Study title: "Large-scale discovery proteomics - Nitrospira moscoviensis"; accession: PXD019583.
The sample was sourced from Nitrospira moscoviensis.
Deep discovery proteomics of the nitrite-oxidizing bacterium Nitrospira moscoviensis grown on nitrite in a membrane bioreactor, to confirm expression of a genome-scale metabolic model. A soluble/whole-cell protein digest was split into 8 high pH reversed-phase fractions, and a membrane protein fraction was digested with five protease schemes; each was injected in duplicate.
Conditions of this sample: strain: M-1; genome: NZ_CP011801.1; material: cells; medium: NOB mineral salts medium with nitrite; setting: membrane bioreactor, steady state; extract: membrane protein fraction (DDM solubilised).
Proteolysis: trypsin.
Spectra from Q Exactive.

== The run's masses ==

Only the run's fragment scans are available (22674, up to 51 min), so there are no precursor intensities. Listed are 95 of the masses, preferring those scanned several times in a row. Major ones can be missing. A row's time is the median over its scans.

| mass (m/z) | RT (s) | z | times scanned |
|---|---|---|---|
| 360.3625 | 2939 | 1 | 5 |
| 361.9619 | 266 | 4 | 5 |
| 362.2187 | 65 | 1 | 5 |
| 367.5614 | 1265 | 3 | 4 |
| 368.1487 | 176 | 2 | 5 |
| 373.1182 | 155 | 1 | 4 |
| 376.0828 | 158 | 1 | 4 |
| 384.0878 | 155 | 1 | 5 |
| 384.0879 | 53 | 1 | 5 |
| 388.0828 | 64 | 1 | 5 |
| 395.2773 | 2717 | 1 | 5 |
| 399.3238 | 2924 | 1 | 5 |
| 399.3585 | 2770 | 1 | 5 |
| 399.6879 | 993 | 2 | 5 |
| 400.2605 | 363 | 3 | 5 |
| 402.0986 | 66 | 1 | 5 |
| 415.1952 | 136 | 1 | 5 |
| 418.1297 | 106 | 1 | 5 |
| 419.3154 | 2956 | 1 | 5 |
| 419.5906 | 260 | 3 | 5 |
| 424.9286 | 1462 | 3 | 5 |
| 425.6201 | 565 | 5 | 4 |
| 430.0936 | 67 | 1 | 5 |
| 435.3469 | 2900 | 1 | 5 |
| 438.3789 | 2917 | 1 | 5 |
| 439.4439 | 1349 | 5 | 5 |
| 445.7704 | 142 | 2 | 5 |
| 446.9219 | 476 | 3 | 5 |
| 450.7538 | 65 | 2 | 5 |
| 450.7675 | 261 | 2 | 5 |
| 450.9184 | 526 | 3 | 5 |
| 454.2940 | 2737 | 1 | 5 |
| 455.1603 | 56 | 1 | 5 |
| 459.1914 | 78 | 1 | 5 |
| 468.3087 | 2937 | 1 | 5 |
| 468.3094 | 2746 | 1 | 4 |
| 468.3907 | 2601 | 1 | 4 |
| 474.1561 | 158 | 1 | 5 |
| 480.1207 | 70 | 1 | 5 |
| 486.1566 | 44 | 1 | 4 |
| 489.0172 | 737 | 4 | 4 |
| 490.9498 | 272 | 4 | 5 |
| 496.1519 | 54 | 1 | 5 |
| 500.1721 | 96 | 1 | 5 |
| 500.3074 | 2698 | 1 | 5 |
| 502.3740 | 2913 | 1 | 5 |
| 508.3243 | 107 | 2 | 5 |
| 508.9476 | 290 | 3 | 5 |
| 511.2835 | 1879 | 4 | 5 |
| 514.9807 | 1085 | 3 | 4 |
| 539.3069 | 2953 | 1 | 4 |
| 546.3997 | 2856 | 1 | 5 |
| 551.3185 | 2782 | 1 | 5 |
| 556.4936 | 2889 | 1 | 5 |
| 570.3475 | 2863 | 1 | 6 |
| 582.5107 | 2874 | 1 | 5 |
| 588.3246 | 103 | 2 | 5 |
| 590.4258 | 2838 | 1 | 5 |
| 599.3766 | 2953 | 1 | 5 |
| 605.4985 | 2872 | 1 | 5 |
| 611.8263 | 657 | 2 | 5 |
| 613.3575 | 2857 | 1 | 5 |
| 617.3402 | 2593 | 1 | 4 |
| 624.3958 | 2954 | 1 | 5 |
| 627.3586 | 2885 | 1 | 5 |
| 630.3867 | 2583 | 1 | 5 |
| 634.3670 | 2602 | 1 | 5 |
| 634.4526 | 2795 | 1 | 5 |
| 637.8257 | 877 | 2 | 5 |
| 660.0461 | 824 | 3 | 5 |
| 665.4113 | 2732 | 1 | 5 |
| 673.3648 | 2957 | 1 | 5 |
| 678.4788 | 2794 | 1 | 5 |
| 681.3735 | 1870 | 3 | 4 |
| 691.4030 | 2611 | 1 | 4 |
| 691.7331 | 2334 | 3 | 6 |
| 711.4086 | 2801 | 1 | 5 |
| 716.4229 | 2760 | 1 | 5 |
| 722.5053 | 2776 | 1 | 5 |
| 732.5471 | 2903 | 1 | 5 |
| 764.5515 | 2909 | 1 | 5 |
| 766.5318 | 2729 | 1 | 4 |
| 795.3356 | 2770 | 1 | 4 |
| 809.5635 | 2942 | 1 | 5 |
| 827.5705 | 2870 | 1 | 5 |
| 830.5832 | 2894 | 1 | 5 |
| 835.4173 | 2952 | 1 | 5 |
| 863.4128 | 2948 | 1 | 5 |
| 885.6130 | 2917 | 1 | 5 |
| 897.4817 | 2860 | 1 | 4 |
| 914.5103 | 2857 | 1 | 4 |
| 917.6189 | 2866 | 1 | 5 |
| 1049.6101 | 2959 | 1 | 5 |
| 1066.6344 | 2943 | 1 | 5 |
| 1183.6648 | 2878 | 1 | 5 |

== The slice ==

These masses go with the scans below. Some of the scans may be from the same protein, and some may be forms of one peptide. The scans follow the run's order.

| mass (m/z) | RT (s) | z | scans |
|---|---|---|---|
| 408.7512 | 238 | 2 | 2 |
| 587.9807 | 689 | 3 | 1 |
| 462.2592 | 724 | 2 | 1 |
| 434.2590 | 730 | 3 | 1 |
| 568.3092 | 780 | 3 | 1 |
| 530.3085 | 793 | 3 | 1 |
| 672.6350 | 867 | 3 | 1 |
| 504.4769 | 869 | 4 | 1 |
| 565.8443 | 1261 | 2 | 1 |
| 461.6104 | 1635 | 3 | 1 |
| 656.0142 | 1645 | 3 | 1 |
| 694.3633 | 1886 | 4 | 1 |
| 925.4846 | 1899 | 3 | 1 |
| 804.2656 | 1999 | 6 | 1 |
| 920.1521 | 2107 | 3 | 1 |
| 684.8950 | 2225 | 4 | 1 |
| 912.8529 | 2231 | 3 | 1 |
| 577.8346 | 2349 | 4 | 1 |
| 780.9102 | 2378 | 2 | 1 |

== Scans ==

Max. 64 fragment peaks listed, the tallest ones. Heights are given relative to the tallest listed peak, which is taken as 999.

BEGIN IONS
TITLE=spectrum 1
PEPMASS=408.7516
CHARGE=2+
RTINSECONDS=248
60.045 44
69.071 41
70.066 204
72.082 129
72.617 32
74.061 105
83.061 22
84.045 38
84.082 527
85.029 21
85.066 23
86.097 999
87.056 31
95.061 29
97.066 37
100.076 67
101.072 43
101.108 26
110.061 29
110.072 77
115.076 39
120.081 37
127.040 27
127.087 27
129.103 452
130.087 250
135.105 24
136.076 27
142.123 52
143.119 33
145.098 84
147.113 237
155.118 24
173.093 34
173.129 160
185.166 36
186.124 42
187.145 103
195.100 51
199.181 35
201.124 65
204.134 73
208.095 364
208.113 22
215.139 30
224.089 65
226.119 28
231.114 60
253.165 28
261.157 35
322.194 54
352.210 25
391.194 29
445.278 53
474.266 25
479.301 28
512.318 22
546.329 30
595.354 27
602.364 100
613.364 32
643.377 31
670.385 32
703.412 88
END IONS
Fragment assignments: 74.061 (imm. T), 84.045 (imm. E-H2O), 84.082 (imm. K-NH3), 86.097 (imm. L/I), 101.108 (imm. K), 129.103 (y1-H2O), 130.087 (y1-NH3), 147.113 (y1), 186.124 (y2-H2O), 201.124 (y4-NH3^2), 204.134 (y2), 253.165 (b2-NH3), 352.210 (y6^2), 512.318 (b4), 595.354 (b5-H2O), 613.364 (b5), 670.385 (b6), 703.412 (y6)
Best hit: LRELTGK
How sure: 30%

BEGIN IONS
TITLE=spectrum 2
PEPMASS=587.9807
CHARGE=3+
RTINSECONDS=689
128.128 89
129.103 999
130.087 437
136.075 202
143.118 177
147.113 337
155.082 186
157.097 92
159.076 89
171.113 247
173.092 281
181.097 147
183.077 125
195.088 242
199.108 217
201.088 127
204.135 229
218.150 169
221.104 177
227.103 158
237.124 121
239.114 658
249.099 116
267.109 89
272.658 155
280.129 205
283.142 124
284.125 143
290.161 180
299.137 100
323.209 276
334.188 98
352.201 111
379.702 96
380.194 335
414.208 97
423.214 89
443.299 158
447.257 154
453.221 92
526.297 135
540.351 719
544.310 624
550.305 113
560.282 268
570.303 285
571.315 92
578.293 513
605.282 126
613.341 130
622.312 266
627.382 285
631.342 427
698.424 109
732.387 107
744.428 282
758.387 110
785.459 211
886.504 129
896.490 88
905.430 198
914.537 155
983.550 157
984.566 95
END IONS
Fragment assignments: 129.103 (y1-H2O), 130.087 (y1-NH3), 147.113 (y1), 239.114 (b5-NH3^2), 272.658 (y6^2), 284.125 (int PEG), 299.137 (int SPGG), 447.257 (y5), 453.221 (b9^2), 526.297 (y6-H2O), 544.310 (y6), 605.282 (b6-NH3), 613.341 (y7-H2O), 622.312 (b6), 631.342 (y7), 744.428 (y8), 905.430 (b9), 914.537 (y10)
Best hit: KGHGNQPEGILSPGGSVK
How sure: 90%

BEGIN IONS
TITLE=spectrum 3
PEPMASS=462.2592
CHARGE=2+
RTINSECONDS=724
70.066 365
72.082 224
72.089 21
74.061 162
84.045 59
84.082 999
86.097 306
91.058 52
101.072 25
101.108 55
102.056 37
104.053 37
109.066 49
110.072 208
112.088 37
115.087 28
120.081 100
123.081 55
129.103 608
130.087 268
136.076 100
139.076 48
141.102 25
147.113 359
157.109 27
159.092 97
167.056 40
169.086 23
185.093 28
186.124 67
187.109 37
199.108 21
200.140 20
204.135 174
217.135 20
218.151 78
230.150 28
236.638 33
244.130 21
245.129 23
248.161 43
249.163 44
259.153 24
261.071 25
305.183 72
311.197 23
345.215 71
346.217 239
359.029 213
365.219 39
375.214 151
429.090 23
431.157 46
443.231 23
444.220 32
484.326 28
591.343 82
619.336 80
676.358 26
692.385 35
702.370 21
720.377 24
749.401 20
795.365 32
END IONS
Fragment assignments: 70.066 (imm. P), 74.061 (imm. T), 84.082 (imm. K-NH3), 101.108 (imm. K), 112.088 (imm. R-NH3), 120.081 (imm. F), 129.103 (y1-H2O), 130.087 (y1-NH3), 147.113 (y1), 186.124 (y2-H2O), 187.109 (y2-NH3), 204.135 (y2), 236.638 (b4^2), 305.183 (y3), 375.214 (b3), 591.343 (a5), 619.336 (b5), 702.370 (b6-H2O), 749.401 (y7-H2O)
Best hit: RFAPFTGK
How sure: 99%

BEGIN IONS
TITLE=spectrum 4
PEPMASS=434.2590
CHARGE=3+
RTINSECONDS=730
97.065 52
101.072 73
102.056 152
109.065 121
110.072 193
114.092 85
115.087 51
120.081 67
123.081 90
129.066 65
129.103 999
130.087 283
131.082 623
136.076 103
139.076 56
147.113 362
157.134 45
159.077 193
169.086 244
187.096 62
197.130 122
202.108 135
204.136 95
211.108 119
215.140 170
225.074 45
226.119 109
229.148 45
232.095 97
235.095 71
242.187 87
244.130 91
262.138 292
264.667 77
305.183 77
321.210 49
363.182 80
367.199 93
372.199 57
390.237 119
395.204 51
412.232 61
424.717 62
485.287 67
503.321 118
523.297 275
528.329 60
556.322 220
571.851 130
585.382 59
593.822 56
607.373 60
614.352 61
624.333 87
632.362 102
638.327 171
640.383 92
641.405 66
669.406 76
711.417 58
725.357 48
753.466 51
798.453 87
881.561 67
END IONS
Fragment assignments: 102.056 (imm. E), 129.103 (y1-H2O), 130.087 (y1-NH3), 131.082 (a2), 147.113 (y1), 159.077 (b2), 244.130 (y2-H2O), 262.138 (y2), 372.199 (b4), 390.237 (y3), 485.287 (b5), 503.321 (y4), 528.329 (a6), 556.322 (b6), 571.851 (y10^2), 607.373 (y11^2), 614.352 (y5-H2O), 632.362 (y5), 669.406 (b7), 798.453 (b8)
Best hit: SAGRIALELKDK
How sure: 99%

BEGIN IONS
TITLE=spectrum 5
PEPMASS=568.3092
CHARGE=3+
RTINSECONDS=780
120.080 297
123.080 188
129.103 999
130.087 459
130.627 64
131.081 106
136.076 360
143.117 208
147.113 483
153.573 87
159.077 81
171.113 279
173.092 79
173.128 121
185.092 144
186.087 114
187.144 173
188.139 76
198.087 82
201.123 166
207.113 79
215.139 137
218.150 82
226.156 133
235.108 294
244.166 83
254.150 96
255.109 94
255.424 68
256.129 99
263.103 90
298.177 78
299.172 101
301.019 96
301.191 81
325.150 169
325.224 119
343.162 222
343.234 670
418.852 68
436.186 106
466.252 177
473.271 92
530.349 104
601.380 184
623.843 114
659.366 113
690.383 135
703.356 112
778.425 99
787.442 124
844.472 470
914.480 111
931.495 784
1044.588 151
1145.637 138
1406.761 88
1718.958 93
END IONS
Fragment assignments: 129.103 (y1-H2O), 130.087 (y1-NH3), 143.117 (a2), 147.113 (y1), 171.113 (b2), 299.172 (b3), 301.191 (y5^2), 466.252 (y9^2), 530.349 (y4), 601.380 (y5), 623.843 (y12^2), 659.366 (y13^2), 787.442 (y7), 844.472 (y8), 914.480 (y9-NH3), 931.495 (y9), 1044.588 (y10), 1145.637 (y11)
Best hit: LGQSATTLSGGEAQRVK
How sure: 99%

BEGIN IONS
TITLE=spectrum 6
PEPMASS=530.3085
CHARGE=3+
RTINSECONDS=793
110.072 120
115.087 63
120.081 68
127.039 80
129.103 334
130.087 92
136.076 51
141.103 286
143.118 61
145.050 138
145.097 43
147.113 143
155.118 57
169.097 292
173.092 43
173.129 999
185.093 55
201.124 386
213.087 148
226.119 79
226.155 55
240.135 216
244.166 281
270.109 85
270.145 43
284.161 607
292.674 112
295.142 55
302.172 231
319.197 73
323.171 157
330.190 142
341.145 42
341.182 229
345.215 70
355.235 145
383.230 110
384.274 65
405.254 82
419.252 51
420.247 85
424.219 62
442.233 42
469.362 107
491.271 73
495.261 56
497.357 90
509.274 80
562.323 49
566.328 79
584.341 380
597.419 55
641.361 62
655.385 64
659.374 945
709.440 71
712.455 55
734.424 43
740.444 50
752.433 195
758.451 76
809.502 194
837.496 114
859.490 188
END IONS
Fragment assignments: 129.103 (y1-H2O), 130.087 (y1-NH3), 147.113 (y1), 226.119 (int GAP), 226.155 (y2-H2O), 240.135 (int APA), 244.166 (y2), 270.109 (int PDG), 270.145 (int ATP), 284.161 (y6-NH3^2), 292.674 (y6^2), 341.145 (int PDGA), 341.182 (int PAAT), 345.215 (y3), 384.274 (b3), 419.252 (b8^2), 469.362 (a4), 497.357 (b4), 509.274 (int PAPAAT), 566.328 (y6-H2O), 584.341 (y6), 655.385 (y7), 709.440 (b6), 734.424 (y8-H2O), 752.433 (y8), 809.502 (a8), 837.496 (b8)
Best hit: RVKIPDGAPAPAATPK
How sure: 90%

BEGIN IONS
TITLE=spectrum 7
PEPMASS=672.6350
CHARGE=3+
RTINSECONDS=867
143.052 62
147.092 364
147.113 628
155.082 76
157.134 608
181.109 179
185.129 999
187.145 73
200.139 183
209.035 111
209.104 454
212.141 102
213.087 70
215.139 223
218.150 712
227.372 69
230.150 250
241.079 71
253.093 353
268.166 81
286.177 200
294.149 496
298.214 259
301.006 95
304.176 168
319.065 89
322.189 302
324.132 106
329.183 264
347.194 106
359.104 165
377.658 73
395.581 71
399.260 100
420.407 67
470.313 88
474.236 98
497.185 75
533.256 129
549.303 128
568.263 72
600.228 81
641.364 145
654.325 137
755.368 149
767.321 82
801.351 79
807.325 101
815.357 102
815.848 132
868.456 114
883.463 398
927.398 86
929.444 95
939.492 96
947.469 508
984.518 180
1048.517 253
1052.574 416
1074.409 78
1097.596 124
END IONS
Fragment assignments: 147.113 (y1), 157.134 (a2), 185.129 (b2), 200.139 (y2-H2O), 218.150 (y2), 304.176 (b3-H2O), 322.189 (b3), 324.132 (int AHD), 329.183 (y3-H2O), 347.194 (y3), 533.256 (y5), 767.321 (y7)
Best hit: IAHDTERDYFM[Oxidation]SGEEAK as its M+1 isotope
How sure: 90%

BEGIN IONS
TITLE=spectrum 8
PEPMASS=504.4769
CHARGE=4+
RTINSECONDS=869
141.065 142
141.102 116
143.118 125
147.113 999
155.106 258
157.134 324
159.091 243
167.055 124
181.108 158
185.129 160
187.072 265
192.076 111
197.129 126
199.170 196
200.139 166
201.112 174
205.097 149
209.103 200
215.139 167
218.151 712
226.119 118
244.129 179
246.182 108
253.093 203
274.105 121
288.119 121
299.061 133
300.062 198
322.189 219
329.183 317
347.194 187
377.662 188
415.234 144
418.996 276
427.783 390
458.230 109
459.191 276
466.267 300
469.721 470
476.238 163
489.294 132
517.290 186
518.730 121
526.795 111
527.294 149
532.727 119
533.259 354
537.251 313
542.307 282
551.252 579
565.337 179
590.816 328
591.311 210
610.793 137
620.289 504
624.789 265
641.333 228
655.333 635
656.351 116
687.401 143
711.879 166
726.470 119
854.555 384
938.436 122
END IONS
Fragment assignments: 147.113 (y1), 157.134 (a2), 185.129 (b2), 200.139 (y2-H2O), 218.151 (y2), 274.105 (int SGE), 322.189 (b3), 329.183 (y3-H2O), 347.194 (y3), 458.230 (y4-H2O), 469.721 (b8^2), 476.238 (y4), 533.259 (y5), 551.252 (b9^2), 620.289 (y6), 624.789 (b10^2), 938.436 (b8)
Best hit: IAHDTERDYFM[Oxidation]SGEEAK
How sure: 99%

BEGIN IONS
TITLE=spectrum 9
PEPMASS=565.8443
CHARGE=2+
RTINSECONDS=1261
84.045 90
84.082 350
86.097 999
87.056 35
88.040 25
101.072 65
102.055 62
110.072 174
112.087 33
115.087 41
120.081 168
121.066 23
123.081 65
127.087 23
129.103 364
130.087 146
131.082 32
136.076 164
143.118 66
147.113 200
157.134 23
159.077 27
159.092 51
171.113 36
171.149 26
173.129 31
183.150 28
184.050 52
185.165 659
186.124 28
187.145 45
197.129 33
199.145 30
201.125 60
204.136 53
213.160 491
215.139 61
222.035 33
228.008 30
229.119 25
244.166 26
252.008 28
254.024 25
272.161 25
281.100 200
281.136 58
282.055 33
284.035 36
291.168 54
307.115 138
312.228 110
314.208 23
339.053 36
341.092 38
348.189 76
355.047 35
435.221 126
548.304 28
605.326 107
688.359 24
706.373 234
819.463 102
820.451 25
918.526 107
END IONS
Fragment assignments: 84.082 (imm. K-NH3), 86.097 (imm. L/I), 129.103 (y1-H2O), 130.087 (y1-NH3), 131.082 (int TG-CO), 143.118 (int GL-CO), 147.113 (y1), 159.077 (int TG), 171.113 (int GL), 171.149 (int VV-CO), 173.129 (int LS-CO), 185.165 (a2), 186.124 (y2-H2O), 187.145 (int IT-CO), 197.129 (int IT-H2O), 199.145 (int VV), 201.125 (int LS), 204.136 (y2), 213.160 (b2), 215.139 (int IT), 272.161 (int ITG), 291.168 (y3), 312.228 (b3), 314.208 (int VIT), 348.189 (y4), 435.221 (y5), 548.304 (y6), 605.326 (y7), 688.359 (y8-H2O), 706.373 (y8), 819.463 (y9), 918.526 (y10)
Best hit: LVVITGLSGSGK
How sure: 99%

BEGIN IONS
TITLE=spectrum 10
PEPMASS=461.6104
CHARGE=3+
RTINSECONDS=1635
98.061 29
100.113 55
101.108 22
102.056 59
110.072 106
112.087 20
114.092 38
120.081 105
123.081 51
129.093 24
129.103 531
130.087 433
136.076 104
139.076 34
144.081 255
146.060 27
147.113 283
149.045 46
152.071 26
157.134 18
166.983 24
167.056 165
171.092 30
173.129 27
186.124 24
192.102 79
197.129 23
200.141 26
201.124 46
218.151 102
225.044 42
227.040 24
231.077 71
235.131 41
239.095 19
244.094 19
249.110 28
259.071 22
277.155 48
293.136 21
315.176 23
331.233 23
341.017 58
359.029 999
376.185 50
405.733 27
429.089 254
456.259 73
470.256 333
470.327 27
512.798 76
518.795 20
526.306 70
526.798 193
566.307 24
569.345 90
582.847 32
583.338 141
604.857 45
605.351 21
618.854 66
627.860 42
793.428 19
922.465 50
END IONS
Fragment assignments: 101.108 (imm. K), 102.056 (imm. E), 112.087 (imm. R-NH3), 114.092 (a1), 129.103 (y1-H2O), 130.087 (y1-NH3), 147.113 (y1), 200.141 (y2-H2O), 201.124 (y2-NH3), 218.151 (y2), 331.233 (y3), 405.733 (b6^2), 470.256 (b7^2), 526.798 (b8^2), 566.307 (b4-NH3), 583.338 (b4), 618.854 (b10^2), 793.428 (b6-NH3)
Best hit: [Formyl]-IRERLNEILAK
How sure: 70%

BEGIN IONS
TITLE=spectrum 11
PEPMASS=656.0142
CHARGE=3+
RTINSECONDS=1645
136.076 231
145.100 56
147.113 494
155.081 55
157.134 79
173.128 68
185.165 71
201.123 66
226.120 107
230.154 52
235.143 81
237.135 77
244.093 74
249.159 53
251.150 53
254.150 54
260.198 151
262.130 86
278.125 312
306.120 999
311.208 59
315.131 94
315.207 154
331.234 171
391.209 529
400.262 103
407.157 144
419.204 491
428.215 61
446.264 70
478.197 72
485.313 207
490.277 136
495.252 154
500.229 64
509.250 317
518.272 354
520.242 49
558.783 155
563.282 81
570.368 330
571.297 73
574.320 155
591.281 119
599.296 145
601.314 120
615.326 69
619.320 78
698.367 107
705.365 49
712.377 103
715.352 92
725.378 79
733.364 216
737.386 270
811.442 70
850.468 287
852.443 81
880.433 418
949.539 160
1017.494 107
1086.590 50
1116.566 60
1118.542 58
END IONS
Fragment assignments: 136.076 (imm. Y), 147.113 (y1), 173.128 (int VT-CO), 201.123 (int VT), 237.135 (int HV), 244.093 (int GAD), 251.150 (int HI), 260.198 (y2), 278.125 (a3), 306.120 (b3), 315.131 (int GADA), 331.234 (y3), 391.209 (a4), 407.157 (int YGAD), 419.204 (b4), 446.264 (y4), 490.277 (a5), 500.229 (int TNFH), 509.250 (b9^2), 518.272 (b5), 558.783 (b10^2), 574.320 (y6), 601.314 (b6-H2O), 615.326 (b11^2), 619.320 (b6), 705.365 (a7), 715.352 (b7-H2O), 733.364 (b7), 737.386 (y7), 850.468 (y8), 852.443 (a8), 880.433 (b8), 949.539 (y9), 1017.494 (b9), 1086.590 (y10), 1116.566 (b10)
Best hit: [Gln->pyro-Glu]-QGHIVTNFHVIYGADAIK
How sure: 99%

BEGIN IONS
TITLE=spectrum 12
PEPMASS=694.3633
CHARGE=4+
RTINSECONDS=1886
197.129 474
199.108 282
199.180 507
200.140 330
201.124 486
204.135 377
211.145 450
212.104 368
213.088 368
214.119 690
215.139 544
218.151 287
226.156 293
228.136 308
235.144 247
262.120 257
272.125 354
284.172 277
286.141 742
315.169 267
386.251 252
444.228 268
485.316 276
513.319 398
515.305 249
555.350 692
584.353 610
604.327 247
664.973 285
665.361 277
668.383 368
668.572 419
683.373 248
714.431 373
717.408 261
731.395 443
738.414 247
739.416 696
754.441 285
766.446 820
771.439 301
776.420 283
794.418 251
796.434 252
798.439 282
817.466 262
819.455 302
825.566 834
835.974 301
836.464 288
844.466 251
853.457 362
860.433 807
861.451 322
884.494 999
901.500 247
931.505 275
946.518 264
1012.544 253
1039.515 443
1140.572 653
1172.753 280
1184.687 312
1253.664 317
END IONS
Fragment assignments: 272.125 (int VDG), 284.172 (y2), 286.141 (int DGL), 513.319 (b5), 584.353 (b6), 731.395 (b7), 739.416 (y7), 796.434 (b8-CH4SO), 853.457 (y8), 860.433 (b8), 1039.515 (y10), 1140.572 (y11), 1253.664 (y12)
Best hit: GRSIVAM[Oxidation]EYVDGLLLTADNPSASLHK as its M+1 isotope
How sure: 90%

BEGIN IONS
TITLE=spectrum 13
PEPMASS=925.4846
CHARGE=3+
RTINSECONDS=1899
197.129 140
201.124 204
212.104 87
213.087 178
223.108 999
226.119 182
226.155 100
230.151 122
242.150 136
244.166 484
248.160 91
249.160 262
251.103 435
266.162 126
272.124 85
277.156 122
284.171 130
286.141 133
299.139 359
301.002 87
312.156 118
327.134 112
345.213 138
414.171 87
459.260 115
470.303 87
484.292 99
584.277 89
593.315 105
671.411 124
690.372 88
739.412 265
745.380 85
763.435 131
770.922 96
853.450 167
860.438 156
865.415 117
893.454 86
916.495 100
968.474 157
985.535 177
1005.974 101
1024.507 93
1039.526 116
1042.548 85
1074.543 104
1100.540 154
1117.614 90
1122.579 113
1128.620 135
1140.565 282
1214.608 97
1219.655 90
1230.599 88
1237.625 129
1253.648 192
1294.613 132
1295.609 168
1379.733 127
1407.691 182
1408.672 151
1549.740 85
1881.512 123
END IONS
Fragment assignments: 248.160 (b5-H2O^2), 266.162 (y2-H2O), 272.124 (int VDG), 284.171 (y2), 286.141 (int DGL), 484.292 (y4), 739.412 (y7), 853.450 (y8), 860.438 (b8), 968.474 (y9), 1039.526 (y10), 1122.579 (b10), 1140.565 (y11), 1253.648 (y12), 1294.613 (b12), 1295.609 (b12 13C), 1407.691 (b13)
Best hit: GRSIVAM[Oxidation]EYVDGLLLTADNPSASLHK as its M+1 isotope
How sure: 90%

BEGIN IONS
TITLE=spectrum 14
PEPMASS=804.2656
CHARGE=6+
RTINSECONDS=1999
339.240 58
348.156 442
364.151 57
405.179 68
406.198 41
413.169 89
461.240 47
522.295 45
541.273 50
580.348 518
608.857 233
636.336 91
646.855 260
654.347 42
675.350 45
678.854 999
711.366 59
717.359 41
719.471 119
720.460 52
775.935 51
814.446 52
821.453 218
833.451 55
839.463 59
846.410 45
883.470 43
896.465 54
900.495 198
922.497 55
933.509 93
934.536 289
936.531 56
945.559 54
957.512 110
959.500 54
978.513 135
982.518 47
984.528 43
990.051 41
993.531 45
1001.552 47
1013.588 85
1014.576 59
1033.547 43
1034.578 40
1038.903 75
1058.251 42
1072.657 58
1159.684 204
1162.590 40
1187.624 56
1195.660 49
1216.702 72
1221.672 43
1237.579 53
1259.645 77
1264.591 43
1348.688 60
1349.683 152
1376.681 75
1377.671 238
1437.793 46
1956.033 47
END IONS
Fragment assignments: nothing assigned
Best hit: none found

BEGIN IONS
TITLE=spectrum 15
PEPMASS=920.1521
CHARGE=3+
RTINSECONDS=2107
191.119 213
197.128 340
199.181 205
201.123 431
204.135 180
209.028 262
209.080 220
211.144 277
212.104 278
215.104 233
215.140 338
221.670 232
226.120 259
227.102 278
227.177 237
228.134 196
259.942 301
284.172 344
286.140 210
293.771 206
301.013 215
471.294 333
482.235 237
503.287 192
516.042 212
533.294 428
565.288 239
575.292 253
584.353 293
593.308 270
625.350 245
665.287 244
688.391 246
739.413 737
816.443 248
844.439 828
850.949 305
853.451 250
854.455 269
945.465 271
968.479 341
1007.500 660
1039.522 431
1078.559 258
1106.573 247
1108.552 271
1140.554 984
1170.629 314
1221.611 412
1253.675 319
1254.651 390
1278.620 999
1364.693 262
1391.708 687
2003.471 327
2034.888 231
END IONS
Fragment assignments: 197.128 (int LT-H2O), 199.181 (int LL-CO), 201.123 (int SI), 212.104 (int NP), 215.104 (int VD), 215.140 (int LT), 227.177 (int LL), 284.172 (y2), 286.140 (int DGL), 584.353 (b6), 593.308 (int PSASLH), 739.413 (y7), 816.443 (a8), 844.439 (b8), 850.949 (b16-H2O^2), 853.451 (y8), 854.455 (y8 13C), 968.479 (y9), 1007.500 (b9), 1039.522 (y10), 1078.559 (y20-H2O^2), 1106.573 (b10), 1140.554 (y11), 1221.611 (b11), 1278.620 (b12), 1391.708 (b13)
Best hit: GRSIVAMEYVDGLLLTADNPSASLHK as its M+1 isotope
How sure: 99%

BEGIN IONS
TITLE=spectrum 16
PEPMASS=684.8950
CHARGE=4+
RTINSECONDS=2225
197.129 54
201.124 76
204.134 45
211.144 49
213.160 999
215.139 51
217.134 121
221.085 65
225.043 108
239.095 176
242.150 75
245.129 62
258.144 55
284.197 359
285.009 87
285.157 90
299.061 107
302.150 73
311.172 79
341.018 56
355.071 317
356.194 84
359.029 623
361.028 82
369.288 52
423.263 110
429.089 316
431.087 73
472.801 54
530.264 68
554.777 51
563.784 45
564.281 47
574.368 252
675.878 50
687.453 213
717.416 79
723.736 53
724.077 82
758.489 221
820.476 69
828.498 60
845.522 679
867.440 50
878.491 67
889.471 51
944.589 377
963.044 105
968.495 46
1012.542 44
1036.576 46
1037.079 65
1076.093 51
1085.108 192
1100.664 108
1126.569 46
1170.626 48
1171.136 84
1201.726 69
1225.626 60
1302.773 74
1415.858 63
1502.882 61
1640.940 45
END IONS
Fragment assignments: 197.129 (int LT-H2O), 201.124 (int SL), 213.160 (b2), 215.139 (int LT), 217.134 (int PF-CO), 242.150 (int AIG), 245.129 (int PF), 258.144 (int TGV), 284.197 (b3), 285.157 (int IGN), 302.150 (int PFG), 356.194 (int AIGN), 423.263 (y8^2), 472.801 (y9^2), 530.264 (int PFGLD), 574.368 (y5), 687.453 (y6), 723.736 (y21^3), 724.077 (y21^3 13C), 758.489 (y7), 820.476 (y16^2), 828.498 (y8-NH3), 845.522 (y8), 944.589 (y9), 963.044 (y19^2), 1036.576 (y20^2), 1037.079 (y20^2 13C), 1076.093 (y21-H2O^2), 1085.108 (y21^2), 1100.664 (y11), 1170.626 (y23^2), 1171.136 (y23^2 13C), 1201.726 (y12), 1302.773 (y13), 1415.858 (y14), 1502.882 (y15)
Best hit: VLAIGNPFGLDHSLTTGVVSALGRTIK
How sure: 99%

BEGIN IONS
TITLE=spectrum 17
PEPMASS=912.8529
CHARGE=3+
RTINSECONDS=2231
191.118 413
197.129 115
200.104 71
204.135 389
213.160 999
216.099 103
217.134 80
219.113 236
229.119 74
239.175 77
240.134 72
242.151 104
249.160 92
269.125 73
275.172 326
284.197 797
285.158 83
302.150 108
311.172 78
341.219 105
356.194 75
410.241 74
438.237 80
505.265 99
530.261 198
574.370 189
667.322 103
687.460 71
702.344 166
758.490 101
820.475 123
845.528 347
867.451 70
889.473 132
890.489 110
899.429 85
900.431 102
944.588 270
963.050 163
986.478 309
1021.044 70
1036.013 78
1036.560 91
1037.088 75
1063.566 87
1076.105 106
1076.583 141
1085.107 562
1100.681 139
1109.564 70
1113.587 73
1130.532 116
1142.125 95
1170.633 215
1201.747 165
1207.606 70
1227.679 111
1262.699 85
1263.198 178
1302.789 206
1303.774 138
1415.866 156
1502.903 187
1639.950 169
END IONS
Same neutral mass as scan 16, at another charge and at about the same time. Shared peaks include that scan's y13, y14, y15, y16^2, y19^2, y20^2, y21^2 and y23^2.
Fragment assignments: 213.160 (b2), 229.119 (int LD), 242.151 (int AIG), 269.125 (int GNP), 284.197 (b3), 285.158 (int IGN), 302.150 (int PFG), 356.194 (int AIGN), 530.261 (int PFGLD), 574.370 (y5), 667.322 (int PFGLDH), 687.460 (y6), 758.490 (y7), 820.475 (y16^2), 845.528 (y8), 944.588 (y9), 963.050 (y19^2), 1036.560 (y20^2), 1076.105 (y21-H2O^2), 1076.583 (y21-NH3^2), 1085.107 (y21^2), 1100.681 (y11), 1142.125 (y22^2), 1170.633 (y23^2), 1201.747 (y12), 1262.699 (y25^2), 1263.198 (y25^2 13C), 1302.789 (y13), 1415.866 (y14), 1502.903 (y15), 1639.950 (y16)
Best hit: VLAIGNPFGLDHSLTTGVVSALGRTIK
How sure: 99%

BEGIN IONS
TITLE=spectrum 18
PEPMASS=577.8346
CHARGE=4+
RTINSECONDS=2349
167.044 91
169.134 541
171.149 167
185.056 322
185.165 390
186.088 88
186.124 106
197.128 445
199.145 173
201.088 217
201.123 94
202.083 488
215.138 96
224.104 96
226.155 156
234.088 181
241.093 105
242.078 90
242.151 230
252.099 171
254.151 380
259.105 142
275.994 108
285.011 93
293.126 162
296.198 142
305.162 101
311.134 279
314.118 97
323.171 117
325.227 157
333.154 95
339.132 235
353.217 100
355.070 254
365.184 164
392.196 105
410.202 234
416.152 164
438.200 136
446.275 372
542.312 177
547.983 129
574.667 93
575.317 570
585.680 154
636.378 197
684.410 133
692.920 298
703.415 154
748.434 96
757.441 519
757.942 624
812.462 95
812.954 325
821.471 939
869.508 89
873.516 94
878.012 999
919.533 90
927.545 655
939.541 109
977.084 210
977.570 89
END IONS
Fragment assignments: 169.134 (int PV-CO), 171.149 (int VV-CO), 185.056 (b2-NH3), 186.124 (y3-H2O^2), 197.128 (int PV), 199.145 (int VV), 202.083 (b2), 215.138 (int LT), 241.093 (b3-H2O), 242.078 (b3-NH3), 242.151 (int LQ), 254.151 (int GPV), 259.105 (b3), 296.198 (int PVV), 339.132 (b4-NH3), 353.217 (int GPVV), 438.200 (b5-NH3), 547.983 (y13^3), 575.317 (y4), 585.680 (y14^3), 636.378 (y10^2), 684.410 (y11-NH3^2), 692.920 (y11^2), 703.415 (y5), 748.434 (y12-H2O^2), 757.441 (y12^2), 757.942 (y12^2 13C), 812.462 (y13-H2O^2), 812.954 (y13-NH3^2), 821.471 (y13^2), 869.508 (y14-NH3^2), 873.516 (y7), 878.012 (y14^2), 927.545 (y15^2), 977.084 (y16^2)
Best hit: SNGPVVLQELIREGLKE[Carbamidomethyl]LTR
How sure: 50%

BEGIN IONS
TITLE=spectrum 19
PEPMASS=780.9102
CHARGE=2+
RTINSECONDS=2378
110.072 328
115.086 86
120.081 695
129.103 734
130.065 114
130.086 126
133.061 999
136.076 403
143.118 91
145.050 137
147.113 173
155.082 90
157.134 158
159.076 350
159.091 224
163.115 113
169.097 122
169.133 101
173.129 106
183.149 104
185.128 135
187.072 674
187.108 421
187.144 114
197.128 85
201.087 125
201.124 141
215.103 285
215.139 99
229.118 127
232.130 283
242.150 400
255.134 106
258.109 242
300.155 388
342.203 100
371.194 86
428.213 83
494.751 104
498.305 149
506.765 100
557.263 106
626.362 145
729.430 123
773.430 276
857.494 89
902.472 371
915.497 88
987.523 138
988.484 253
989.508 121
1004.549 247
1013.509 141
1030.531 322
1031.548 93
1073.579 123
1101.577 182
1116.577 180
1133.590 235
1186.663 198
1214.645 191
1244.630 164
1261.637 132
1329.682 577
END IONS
Fragment assignments: 120.081 (imm. F), 133.061 (y1), 157.134 (int AL-CO), 159.076 (a2), 185.128 (int AL), 187.072 (b2), 201.124 (int LD-CO), 215.103 (y2-NH3), 229.118 (int LD), 232.130 (y2), 242.150 (int LQ), 258.109 (int QE), 300.155 (b3), 342.203 (int LLD), 371.194 (int LQE), 428.213 (b4), 494.751 (b8^2), 498.305 (int RLLD), 557.263 (b5), 729.430 (y6), 857.494 (y7), 987.523 (y8-NH3), 988.484 (b8), 1004.549 (y8), 1073.579 (a9), 1101.577 (b9), 1116.577 (y9-NH3), 1133.590 (y9), 1186.663 (a10), 1214.645 (b10), 1244.630 (y10-NH3), 1261.637 (y10), 1329.682 (b11)
Best hit: DALQEFQRLLDVN
How sure: 99%

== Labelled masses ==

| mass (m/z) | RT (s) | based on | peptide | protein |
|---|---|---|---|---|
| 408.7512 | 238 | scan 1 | LRELTGK (only a guess) | Uncharacterized protein (A0A0K2GIS9), if the peptide is right |
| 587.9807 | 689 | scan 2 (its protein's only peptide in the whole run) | KGHGNQPEGILSPGGSVK | Multi-ubiquitin domain-containing protein (A0A0K2GAN8) (rests on one peptide) |
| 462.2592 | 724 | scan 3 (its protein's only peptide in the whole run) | RFAPFTGK | Putative NiFe hydrogenase large subunit (A0A088NAA0) (rests on one peptide) |
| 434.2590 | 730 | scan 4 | SAGRIALELKDK | ruvA |
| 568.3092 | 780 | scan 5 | LGQSATTLSGGEAQRVK | uvrA |
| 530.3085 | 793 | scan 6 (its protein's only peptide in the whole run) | RVKIPDGAPAPAATPK | rsfS (rests on one peptide) |
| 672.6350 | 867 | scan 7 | IAHDTERDYFM[Oxidation]SGEEAK as its M+1 isotope | clpP |
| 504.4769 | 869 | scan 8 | IAHDTERDYFM[Oxidation]SGEEAK | clpP |
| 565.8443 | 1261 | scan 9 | LVVITGLSGSGK | uvrA |
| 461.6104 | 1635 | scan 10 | [Formyl]-IRERLNEILAK (uncertain) | clpP, if the peptide is right |
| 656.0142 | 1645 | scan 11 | [Gln->pyro-Glu]-QGHIVTNFHVIYGADAIK | Peptidase S1C, HtrA family (A0A0K2G8P6) |
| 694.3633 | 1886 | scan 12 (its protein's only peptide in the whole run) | GRSIVAM[Oxidation]EYVDGLLLTADNPSASLHK as its M+1 isotope | prcA (rests on one peptide) |
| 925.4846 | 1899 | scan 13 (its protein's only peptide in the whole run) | GRSIVAM[Oxidation]EYVDGLLLTADNPSASLHK as its M+1 isotope | prcA (rests on one peptide) |
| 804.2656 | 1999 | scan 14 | unknown | - |
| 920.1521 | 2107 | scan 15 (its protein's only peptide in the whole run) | GRSIVAMEYVDGLLLTADNPSASLHK as its M+1 isotope | prcA (rests on one peptide) |
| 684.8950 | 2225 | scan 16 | VLAIGNPFGLDHSLTTGVVSALGRTIK | Peptidase S1C, HtrA family (A0A0K2G8P6) |
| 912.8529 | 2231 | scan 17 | VLAIGNPFGLDHSLTTGVVSALGRTIK | Peptidase S1C, HtrA family (A0A0K2G8P6) |
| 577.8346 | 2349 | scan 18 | SNGPVVLQELIREGLKE[Carbamidomethyl]LTR (only a guess) | ruvA, if the peptide is right |
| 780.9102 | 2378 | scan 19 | DALQEFQRLLDVN | Uncharacterized protein (A0A0K2GIS9) |

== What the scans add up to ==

- Scans 5 and 9: 2 peptides of UvrABC system protein A (uvrA, A0A0K2G7P1). These scans cover residues 27-38 and 717-733 of its 836 residues.
- Scans 11, 16 and 17: 2 peptides of Peptidase S1C, HtrA family (NITMOv2_0799, A0A0K2G8P6). These scans cover residues 102-119 and 170-196 of its 372 residues.